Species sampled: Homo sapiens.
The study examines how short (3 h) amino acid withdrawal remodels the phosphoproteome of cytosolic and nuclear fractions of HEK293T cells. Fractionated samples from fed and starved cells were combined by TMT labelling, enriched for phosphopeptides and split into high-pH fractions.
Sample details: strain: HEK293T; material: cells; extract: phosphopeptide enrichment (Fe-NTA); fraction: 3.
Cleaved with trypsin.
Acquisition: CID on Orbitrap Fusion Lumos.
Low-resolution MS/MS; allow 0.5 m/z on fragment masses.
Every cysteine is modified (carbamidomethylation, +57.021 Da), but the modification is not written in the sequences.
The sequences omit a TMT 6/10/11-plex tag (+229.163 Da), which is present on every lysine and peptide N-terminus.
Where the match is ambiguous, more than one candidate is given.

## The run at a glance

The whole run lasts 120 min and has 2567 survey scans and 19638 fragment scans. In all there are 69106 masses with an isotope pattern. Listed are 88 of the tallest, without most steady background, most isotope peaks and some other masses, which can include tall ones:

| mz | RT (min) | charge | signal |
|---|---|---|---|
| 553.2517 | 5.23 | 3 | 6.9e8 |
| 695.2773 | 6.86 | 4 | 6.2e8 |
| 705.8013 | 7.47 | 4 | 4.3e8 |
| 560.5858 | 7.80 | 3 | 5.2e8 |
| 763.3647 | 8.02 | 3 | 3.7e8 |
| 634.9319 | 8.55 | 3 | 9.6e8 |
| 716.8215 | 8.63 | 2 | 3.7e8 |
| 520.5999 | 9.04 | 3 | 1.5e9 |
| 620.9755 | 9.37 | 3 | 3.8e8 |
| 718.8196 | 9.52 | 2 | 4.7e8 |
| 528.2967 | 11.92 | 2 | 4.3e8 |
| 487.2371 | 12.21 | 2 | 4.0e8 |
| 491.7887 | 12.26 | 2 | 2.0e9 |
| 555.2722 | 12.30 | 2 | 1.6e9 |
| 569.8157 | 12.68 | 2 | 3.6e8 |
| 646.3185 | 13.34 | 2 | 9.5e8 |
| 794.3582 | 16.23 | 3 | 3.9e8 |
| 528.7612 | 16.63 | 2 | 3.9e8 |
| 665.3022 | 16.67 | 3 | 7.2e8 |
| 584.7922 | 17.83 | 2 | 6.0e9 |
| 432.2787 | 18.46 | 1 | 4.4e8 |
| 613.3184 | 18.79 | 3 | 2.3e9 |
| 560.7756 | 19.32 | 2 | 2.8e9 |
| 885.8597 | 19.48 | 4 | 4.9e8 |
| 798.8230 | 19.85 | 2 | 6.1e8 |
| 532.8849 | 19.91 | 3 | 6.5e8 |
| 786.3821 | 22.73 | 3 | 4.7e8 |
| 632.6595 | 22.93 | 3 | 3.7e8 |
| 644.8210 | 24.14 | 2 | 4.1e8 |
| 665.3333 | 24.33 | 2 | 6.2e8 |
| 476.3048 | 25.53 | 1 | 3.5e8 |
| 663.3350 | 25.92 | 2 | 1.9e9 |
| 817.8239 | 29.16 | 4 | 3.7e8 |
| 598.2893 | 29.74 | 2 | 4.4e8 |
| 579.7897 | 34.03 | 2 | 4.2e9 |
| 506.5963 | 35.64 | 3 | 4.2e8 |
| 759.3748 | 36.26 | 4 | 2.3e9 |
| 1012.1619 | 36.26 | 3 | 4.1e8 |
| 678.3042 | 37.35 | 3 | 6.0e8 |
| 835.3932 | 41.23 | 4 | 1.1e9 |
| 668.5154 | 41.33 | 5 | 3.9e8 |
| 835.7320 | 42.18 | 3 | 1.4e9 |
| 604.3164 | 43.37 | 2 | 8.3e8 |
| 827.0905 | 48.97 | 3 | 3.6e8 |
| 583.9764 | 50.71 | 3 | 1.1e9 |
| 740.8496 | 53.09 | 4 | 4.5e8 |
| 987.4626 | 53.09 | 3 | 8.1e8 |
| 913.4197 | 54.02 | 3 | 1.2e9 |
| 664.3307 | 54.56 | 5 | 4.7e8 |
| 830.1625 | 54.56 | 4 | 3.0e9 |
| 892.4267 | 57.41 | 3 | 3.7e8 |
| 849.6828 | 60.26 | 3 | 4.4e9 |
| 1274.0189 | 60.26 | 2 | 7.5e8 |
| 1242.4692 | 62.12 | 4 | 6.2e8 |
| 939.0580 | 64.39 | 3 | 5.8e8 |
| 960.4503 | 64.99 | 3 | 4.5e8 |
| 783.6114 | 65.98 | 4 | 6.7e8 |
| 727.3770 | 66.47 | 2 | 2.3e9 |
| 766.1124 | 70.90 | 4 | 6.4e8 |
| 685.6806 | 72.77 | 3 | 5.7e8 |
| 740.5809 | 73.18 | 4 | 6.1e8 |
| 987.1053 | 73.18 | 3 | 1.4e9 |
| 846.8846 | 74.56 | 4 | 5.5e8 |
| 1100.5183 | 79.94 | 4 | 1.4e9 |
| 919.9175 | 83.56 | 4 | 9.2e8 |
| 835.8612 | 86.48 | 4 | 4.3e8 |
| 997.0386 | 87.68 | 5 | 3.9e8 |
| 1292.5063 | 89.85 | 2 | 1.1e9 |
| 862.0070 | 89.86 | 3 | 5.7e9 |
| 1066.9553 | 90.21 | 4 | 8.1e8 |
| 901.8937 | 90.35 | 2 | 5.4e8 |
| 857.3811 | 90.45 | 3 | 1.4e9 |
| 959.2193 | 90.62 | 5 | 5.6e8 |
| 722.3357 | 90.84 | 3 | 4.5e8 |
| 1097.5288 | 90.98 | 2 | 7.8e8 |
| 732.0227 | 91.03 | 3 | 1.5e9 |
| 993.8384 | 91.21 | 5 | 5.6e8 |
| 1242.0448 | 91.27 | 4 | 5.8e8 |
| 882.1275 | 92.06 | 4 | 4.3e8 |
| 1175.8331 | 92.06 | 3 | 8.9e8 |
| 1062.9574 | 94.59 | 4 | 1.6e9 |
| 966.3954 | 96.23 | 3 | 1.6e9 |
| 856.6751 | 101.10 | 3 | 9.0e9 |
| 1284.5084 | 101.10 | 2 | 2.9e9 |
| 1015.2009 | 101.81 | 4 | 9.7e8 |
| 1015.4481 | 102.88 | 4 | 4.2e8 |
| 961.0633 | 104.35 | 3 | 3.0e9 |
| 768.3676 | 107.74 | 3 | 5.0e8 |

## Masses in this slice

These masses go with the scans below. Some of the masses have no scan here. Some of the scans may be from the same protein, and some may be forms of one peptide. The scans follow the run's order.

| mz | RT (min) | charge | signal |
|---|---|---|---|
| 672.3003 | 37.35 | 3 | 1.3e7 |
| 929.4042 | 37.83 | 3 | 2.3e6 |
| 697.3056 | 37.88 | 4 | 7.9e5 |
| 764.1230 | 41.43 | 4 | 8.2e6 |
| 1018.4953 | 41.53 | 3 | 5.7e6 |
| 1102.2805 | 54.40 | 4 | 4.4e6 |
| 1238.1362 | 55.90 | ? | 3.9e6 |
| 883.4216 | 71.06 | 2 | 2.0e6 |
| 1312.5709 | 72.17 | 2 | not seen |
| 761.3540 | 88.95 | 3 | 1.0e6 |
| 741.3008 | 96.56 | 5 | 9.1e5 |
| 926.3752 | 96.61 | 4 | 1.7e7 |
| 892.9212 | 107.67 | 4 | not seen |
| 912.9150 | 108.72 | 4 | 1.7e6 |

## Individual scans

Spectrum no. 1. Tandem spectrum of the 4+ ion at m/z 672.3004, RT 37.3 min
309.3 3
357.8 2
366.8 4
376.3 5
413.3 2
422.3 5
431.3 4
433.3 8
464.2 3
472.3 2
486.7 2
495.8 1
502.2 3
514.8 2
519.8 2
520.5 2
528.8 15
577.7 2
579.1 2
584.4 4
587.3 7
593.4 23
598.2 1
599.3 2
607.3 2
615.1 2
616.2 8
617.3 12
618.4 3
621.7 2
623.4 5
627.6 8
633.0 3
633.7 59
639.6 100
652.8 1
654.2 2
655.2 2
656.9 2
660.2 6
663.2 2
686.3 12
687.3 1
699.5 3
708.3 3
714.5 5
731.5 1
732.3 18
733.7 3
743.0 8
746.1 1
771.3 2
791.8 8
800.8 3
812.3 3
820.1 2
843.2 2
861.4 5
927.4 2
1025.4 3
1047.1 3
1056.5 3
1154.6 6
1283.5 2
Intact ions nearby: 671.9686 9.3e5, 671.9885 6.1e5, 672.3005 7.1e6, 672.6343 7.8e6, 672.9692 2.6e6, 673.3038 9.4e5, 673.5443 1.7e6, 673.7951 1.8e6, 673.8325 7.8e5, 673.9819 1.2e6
First choice: NSADDEELT[+79.9663]NDSLTLSQS[+79.9663]K at M+1 - outside chance, 35%; alternatively NSADDEELTNDS[+79.9663]LTLSQS[+79.9663]K at M+1 - outside chance, 20%; alternatively NSADDEELT[+79.9663]NDSLTLS[+79.9663]QSK at M+1 - outside chance, 15%; alternatively NSADDEELTNDS[+79.9663]LTLS[+79.9663]QSK at M+1 - outside chance, 5%
From: PHD finger protein 14 (PHF14, O94880), if the peptide is right
Assigned peaks, assuming the first: 376.3 is y1; 431.3 is b2; 502.2 is b3; 617.3 is b4; 618.4 is b4 M+1; 633.7 is b9-H2O(2+); 654.2 is y3-NH3; 708.3 is b11-H3PO4(2+); 732.3 is b5; 743.0 is y11-H3PO4(2+); 791.8 is y11(2+) or b12-H2O(2+); 800.8 is b12(2+); 861.4 is b6; 1154.6 is y8-H2O

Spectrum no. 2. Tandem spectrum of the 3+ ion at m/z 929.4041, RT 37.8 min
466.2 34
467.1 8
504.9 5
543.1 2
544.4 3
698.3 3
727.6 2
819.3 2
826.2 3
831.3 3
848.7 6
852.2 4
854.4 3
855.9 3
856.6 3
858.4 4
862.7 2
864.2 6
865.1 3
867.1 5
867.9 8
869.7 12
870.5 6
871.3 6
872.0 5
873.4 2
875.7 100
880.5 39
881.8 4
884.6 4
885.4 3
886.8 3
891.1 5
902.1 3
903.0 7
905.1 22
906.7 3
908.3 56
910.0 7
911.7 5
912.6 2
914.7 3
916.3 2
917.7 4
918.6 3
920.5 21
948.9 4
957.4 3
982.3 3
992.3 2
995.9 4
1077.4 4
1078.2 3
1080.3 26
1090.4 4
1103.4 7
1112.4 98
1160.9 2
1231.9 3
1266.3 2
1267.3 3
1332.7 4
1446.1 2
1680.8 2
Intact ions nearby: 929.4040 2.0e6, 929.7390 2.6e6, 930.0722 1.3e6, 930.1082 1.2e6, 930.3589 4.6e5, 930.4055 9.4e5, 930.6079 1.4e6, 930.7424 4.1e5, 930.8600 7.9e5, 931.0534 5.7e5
First choice: SENSEDGAAWM[+15.9949]QEPGRYS[+79.9663]PPPR - secure, 98%
From: Homeobox protein MSX-2 (MSX2, P35548)
Assigned peaks: 466.2 is y4; 467.1 is y4 M+1; 698.3 is y6-H3PO4; 854.4 is y7-H3PO4; 873.4 is b6-H2O; 875.7 is y14-H2O(2+) or y14-NH3(2+); 880.5 is b14-H2O(2+); 992.3 is y8-NH3; 995.9 is b16(2+); 1077.4 is b17(2+); 1090.4 is b9; 1112.4 is b18-H3PO4(2+); 1680.8 is b13

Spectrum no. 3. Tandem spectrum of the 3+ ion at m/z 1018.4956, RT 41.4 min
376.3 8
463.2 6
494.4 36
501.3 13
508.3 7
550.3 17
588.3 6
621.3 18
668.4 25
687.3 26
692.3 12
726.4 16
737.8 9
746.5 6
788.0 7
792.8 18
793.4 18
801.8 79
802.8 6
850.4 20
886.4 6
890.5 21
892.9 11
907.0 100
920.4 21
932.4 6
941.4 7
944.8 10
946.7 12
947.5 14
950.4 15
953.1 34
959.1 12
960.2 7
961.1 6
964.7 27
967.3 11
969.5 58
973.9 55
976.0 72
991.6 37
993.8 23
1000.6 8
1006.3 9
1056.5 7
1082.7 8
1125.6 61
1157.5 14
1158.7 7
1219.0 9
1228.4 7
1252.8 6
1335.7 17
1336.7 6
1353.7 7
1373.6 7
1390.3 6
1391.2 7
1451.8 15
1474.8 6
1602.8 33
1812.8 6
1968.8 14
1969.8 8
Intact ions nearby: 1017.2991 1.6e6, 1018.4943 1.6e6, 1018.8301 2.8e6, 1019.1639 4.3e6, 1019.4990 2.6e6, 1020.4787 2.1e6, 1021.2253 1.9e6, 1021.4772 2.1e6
First choice: RDGEAQEAASETQPLSS[+79.9663]PPTAASSK - favoured, 80%; alternatively RDGEAQEAASETQPLS[+79.9663]SPPTAASSK - outside chance, 15%
From: Calcineurin-binding protein cabin-1 (CABIN1, Q9Y6J0)
Assigned peaks, assuming the first: 376.3 is y1; 463.2 is y2; 494.4 is y8(2+); 501.3 is b2; 508.3 is b7(2+); 550.3 is y3; 621.3 is y4 or y10(2+); 687.3 is b4; 692.3 is y5; 726.4 is y12(2+); 737.8 is b12(2+); 793.4 is y6; 801.8 is b13(2+); 850.4 is b14(2+); 886.4 is b6; 890.5 is y7; 907.0 is b15(2+); 941.4 is b16-H2O(2+); 950.4 is b16(2+); 969.5 is y8-H2O; 1056.5 is y9-H3PO4; 1082.7 is b18(2+); 1157.5 is b9; 1228.4 is y23-H3PO4(2+); 1252.8 is b22(2+); 1353.7 is y12-H3PO4; 1373.6 is b11; 1451.8 is y12; 1474.8 is b12; 1602.8 is b13; 1812.8 is b15

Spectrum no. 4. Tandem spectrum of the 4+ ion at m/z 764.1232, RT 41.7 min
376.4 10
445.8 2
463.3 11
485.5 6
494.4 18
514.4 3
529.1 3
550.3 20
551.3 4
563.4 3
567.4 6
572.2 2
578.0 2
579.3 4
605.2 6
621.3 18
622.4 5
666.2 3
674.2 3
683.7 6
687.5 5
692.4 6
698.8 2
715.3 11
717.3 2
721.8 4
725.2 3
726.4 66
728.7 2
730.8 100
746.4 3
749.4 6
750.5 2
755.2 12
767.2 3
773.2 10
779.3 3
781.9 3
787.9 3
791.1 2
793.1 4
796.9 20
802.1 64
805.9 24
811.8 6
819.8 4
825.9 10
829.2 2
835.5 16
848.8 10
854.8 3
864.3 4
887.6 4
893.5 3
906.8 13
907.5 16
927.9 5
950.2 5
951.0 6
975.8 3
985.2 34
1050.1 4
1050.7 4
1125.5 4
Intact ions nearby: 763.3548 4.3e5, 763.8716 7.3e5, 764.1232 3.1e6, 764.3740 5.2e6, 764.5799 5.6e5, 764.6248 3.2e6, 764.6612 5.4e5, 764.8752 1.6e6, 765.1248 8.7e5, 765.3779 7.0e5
First choice: RDGEAQEAASETQPLSS[+79.9663]PPTAASSK - probable, 90%; alternatively RDGEAQEAASETQPLS[+79.9663]SPPTAASSK - outside chance, 5%
From: Calcineurin-binding protein cabin-1 (CABIN1, Q9Y6J0)
Assigned peaks, assuming the first: 376.4 is y1; 463.3 is y2; 494.4 is y8(2+); 550.3 is y3; 551.3 is y3 M+1; 621.3 is y4; 622.4 is y4 M+1; 692.4 is y5; 726.4 is y12(2+); 802.1 is b13(2+); 906.8 is b15(2+); 985.2 is b17-H3PO4(2+)

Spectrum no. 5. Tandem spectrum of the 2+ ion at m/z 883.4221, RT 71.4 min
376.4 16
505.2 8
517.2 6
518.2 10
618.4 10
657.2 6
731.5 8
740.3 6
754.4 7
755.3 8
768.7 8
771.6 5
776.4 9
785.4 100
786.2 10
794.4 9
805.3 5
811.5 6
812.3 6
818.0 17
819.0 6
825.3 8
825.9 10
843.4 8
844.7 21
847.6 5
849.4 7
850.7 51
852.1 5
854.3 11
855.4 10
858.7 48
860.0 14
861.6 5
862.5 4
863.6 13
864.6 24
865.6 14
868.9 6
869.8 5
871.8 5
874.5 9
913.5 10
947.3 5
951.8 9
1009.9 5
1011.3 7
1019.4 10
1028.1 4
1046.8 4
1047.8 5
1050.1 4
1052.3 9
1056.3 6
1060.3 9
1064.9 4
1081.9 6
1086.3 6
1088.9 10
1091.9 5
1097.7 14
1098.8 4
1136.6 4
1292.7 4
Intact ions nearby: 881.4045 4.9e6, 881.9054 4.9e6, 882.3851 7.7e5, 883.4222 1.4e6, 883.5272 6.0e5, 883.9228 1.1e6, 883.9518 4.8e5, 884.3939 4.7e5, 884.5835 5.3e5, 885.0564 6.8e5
First choice: S[+79.9663]NEDS[+79.9663]LILEK - probable, 90%
From: PHD finger protein 14 (PHF14, O94880)
Assigned peaks: 376.4 is y1; 505.2 is y2; 618.4 is y3; 657.2 is b4-H3PO4; 731.5 is y4; 755.3 is b4; 844.7 is y5; 874.5 is prec-H2O(2+); 913.5 is y6-H3PO4; 1292.7 is b9-H3PO4

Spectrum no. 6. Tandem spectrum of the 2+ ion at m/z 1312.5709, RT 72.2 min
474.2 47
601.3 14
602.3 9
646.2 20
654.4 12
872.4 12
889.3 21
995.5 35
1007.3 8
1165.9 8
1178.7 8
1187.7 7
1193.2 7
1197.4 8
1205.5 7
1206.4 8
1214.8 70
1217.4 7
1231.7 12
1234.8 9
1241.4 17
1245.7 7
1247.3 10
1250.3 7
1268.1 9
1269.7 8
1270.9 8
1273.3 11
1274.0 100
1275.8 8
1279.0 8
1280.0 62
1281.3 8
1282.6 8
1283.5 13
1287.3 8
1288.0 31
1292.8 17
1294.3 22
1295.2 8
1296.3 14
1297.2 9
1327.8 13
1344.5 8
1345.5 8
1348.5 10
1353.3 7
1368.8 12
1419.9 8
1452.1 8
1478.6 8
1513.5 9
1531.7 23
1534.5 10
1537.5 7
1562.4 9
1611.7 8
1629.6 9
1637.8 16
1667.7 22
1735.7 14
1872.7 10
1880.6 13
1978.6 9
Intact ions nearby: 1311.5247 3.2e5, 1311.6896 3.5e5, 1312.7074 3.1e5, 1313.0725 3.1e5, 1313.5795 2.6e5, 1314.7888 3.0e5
First choice: LTPLPEDNS[+79.9663]MNVDQDGDPSDR - probable, 90%
From: DNA-dependent protein kinase catalytic subunit (PRKDC, P78527)
Assigned peaks: 474.2 is y4; 646.2 is y6; 654.4 is b4; 872.4 is y8-NH3; 889.3 is y8; 995.5 is b7; 1178.7 is b9-H3PO4; 1217.4 is y11; 1348.5 is y12; 1531.7 is y14-H3PO4; 1629.6 is y14; 1637.8 is b13-H3PO4; 1735.7 is b13; 1872.7 is y17-H3PO4

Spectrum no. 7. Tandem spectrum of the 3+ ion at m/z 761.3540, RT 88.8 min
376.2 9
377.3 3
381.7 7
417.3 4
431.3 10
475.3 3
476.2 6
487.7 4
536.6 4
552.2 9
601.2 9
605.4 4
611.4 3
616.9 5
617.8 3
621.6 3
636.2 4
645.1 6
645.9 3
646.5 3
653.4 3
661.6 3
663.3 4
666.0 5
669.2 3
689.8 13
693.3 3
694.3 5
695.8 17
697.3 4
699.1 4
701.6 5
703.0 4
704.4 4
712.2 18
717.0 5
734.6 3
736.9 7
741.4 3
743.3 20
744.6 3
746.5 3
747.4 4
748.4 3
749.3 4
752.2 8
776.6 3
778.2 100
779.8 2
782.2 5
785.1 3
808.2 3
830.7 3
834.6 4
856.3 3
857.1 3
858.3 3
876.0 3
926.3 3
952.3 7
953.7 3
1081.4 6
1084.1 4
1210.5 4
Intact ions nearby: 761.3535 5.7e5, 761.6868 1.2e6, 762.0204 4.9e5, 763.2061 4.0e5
First choice: DGPHGS[+79.9663]VLEEGLDDYLTR - secure, 99%
From: Centrosomal protein of 120 kDa (CEP120, Q8N960)
Assigned peaks: 381.7 is b6-H3PO4(2+); 431.3 is b7-H3PO4(2+); 487.7 is b8-H3PO4(2+); 552.2 is y4; 601.2 is b9(2+); 616.9 is b10-H3PO4(2+); 636.2 is b4; 645.1 is b11-H3PO4(2+); 693.3 is b5; 694.3 is b11(2+); 712.2 is y12(2+); 782.2 is y6; 952.3 is y8; 1081.4 is y9; 1210.5 is y10

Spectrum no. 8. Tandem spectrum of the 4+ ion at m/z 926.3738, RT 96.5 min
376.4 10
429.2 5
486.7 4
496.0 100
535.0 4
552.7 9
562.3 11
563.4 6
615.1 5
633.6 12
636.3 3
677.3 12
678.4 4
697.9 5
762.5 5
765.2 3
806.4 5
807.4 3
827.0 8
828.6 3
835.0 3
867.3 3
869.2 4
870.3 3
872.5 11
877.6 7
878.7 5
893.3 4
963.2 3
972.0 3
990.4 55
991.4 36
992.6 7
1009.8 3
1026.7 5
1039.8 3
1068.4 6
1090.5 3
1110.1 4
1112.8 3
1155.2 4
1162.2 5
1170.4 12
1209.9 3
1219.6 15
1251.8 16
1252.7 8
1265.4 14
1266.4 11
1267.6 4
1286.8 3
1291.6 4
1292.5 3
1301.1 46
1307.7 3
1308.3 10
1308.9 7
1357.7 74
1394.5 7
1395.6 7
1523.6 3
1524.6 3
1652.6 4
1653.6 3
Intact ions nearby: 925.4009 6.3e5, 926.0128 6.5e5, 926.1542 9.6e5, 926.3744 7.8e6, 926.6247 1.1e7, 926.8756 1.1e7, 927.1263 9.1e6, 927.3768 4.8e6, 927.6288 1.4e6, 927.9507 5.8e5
First choice: YFDTNS[+79.9663]EVEEES[+79.9663]EEDEDYIPSEDWK - favoured, 70%; alternatively Y[+79.9663]FDTNSEVEEES[+79.9663]EEDEDYIPSEDWK - outside chance, 10%; alternatively YFDT[+79.9663]NSEVEEES[+79.9663]EEDEDYIPSEDWK - outside chance, 10%
From: Mesoderm induction early response protein 1 (MIER1, Q8N108)
Assigned peaks, assuming the first: 376.4 is y1; 496.0 is y6(2+); 552.7 is y7(2+); 562.3 is y2; 633.6 is y8(2+) or b8(2+); 677.3 is y3; 678.4 is y3 M+1; 806.4 is y4; 807.4 is y4 M+1; 893.3 is y5; 990.4 is y6; 991.4 is y6 M+1; 1068.4 is b7-H3PO4; 1090.5 is y15(2+); 1170.4 is y17-H3PO4(2+) or b17-H3PO4(2+); 1219.6 is y17(2+); 1251.8 is b18-H3PO4(2+); 1265.4 is b8; 1266.4 is b8 M+1; 1308.3 is b19-H3PO4(2+); 1394.5 is b9; 1395.6 is b9 M+1; 1523.6 is b10; 1652.6 is b11; 1653.6 is b11 M+1

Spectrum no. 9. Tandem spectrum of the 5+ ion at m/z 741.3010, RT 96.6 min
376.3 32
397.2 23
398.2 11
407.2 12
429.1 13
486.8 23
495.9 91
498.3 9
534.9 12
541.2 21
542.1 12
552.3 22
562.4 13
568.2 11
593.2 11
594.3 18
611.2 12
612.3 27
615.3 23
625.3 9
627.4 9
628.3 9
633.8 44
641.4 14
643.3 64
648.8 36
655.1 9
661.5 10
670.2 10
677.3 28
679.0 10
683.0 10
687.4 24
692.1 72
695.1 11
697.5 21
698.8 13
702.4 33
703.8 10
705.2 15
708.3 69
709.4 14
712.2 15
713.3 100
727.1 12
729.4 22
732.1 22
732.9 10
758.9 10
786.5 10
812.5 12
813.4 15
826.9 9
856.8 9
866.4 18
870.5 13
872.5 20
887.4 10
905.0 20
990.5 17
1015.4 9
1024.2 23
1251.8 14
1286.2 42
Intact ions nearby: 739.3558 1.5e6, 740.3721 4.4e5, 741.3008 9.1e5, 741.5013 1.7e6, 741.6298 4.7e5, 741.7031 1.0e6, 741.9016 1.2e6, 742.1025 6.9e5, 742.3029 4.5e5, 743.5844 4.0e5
First choice: YFDTNS[+79.9663]EVEEES[+79.9663]EEDEDYIPSEDWK - favoured, 65%; alternatively YFDT[+79.9663]NSEVEEES[+79.9663]EEDEDYIPSEDWK - outside chance, 15%
From: Mesoderm induction early response protein 1 (MIER1, Q8N108), if the peptide is right
Assigned peaks, assuming the first: 376.3 is y1; 495.9 is y6(2+); 552.3 is y7(2+); 562.4 is y2; 627.4 is a3; 633.8 is y8(2+) or b8(2+); 677.3 is y3; 870.5 is b5; 990.5 is y6; 1251.8 is b18-H3PO4(2+)

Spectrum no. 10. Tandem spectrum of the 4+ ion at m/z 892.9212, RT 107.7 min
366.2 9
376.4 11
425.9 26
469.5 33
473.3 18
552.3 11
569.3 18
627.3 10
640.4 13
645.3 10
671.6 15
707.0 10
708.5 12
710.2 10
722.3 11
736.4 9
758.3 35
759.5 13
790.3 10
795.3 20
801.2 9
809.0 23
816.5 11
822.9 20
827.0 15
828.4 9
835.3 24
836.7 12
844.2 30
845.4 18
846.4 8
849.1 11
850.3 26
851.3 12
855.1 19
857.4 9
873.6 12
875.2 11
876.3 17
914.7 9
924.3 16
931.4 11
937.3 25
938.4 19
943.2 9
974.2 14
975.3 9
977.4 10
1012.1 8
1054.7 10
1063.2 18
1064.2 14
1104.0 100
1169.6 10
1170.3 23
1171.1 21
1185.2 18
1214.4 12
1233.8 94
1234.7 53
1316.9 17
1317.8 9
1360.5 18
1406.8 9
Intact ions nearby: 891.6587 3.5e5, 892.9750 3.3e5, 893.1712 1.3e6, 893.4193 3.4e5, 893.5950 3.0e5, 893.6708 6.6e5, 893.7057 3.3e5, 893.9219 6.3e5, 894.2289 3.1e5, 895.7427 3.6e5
First choice: AEQSISEEPGWEEEEEELMGISPIS[+79.9663]PK - probable, 90%
From: BSD domain-containing protein 1 (BSDC1, Q9NW68)
Assigned peaks: 469.5 is y6(2+); 473.3 is y2; 627.3 is b4-H2O or y10-H3PO4(2+); 645.3 is b4; 758.3 is b5; 759.5 is b5 M+1; 850.3 is y5; 937.3 is y6; 938.4 is y6 M+1; 974.2 is b7; 975.3 is b7 M+1; 1185.2 is y18(2+); 1233.8 is y19(2+); 1316.9 is b21(2+)

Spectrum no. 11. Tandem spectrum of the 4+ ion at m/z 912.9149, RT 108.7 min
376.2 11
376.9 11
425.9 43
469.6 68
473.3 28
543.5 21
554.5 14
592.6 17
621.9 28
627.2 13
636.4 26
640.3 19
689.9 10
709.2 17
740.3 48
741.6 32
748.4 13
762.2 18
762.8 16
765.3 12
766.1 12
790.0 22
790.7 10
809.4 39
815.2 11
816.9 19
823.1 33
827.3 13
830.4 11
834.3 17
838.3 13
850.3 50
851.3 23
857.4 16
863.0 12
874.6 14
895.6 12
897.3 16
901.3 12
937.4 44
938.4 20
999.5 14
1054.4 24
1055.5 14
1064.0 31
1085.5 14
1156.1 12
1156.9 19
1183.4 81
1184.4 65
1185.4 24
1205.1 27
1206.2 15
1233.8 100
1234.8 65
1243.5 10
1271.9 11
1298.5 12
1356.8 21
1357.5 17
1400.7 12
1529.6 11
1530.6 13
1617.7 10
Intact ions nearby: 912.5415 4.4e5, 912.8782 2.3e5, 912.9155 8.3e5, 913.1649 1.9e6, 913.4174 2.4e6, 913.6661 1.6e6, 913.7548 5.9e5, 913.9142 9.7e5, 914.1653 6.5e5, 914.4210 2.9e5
Compared with scan 10, this peptide measures about 79.97 Da heavier. Recurring here: that scan's y2, y5, y6 and y19(2+). Moved by the same mass, divided by the ion's charge: scan 10's b5 to 838.3, b7 to 1054.4, b21(2+) to 1356.8.
First choice: AEQS[+79.9663]ISEEPGWEEEEEELMGISPIS[+79.9663]PK - probable, 90%; alternatively AEQSIS[+79.9663]EEPGWEEEEEELMGISPIS[+79.9663]PK - outside chance, 5%
From: BSD domain-containing protein 1 (BSDC1, Q9NW68)
Assigned peaks, assuming the first: 376.2 is y1; 425.9 is y5(2+); 473.3 is y2; 627.2 is b4-H3PO4; 640.3 is y3; 740.3 is b5-H3PO4; 827.3 is b6-H3PO4 or b12(2+); 838.3 is b5; 850.3 is y5; 851.3 is y5 M+1; 897.3 is a6; 937.4 is y6; 938.4 is y6 M+1; 1054.4 is b7; 1055.5 is b7 M+1; 1085.5 is b8-H3PO4; 1156.9 is b18-H3PO4(2+) or y17(2+); 1183.4 is b8; 1184.4 is b8 M+1; 1233.8 is y19(2+); 1298.5 is y20(2+); 1356.8 is b21(2+)

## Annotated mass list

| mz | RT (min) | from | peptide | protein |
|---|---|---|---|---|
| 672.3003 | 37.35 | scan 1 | NSADDEELT[+79.9663]NDSLTLSQS[+79.9663]K at M+1 (only a guess) | PHF14, if the peptide is right |
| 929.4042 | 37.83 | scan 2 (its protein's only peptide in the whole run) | SENSEDGAAWM[+15.9949]QEPGRYS[+79.9663]PPPR | MSX2 (rests on one peptide) |
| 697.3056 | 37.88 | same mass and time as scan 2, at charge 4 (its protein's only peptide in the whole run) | SENSEDGAAWM[+15.9949]QEPGRYS[+79.9663]PPPR | MSX2 (rests on one peptide) |
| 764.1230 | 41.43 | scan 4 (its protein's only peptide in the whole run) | RDGEAQEAASETQPLSS[+79.9663]PPTAASSK (site uncertain) | CABIN1 (rests on one peptide) |
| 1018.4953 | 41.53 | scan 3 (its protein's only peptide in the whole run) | RDGEAQEAASETQPLSS[+79.9663]PPTAASSK (site uncertain) | CABIN1 (rests on one peptide) |
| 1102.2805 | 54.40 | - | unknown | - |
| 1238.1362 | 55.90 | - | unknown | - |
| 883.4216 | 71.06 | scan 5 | S[+79.9663]NEDS[+79.9663]LILEK | PHF14 |
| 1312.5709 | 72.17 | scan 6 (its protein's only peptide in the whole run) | LTPLPEDNS[+79.9663]MNVDQDGDPSDR | PRKDC (rests on one peptide) |
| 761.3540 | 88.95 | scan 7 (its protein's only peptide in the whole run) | DGPHGS[+79.9663]VLEEGLDDYLTR | CEP120 (rests on one peptide) |
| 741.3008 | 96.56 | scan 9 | YFDTNS[+79.9663]EVEEES[+79.9663]EEDEDYIPSEDWK (uncertain) | MIER1, if the peptide is right |
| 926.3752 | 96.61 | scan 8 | YFDTNS[+79.9663]EVEEES[+79.9663]EEDEDYIPSEDWK (site uncertain) | MIER1 |
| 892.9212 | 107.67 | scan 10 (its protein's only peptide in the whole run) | AEQSISEEPGWEEEEEELMGISPIS[+79.9663]PK | BSDC1 (rests on one peptide) |
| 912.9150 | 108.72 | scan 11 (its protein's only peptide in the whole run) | AEQS[+79.9663]ISEEPGWEEEEEELMGISPIS[+79.9663]PK (site uncertain) | BSDC1 (rests on one peptide) |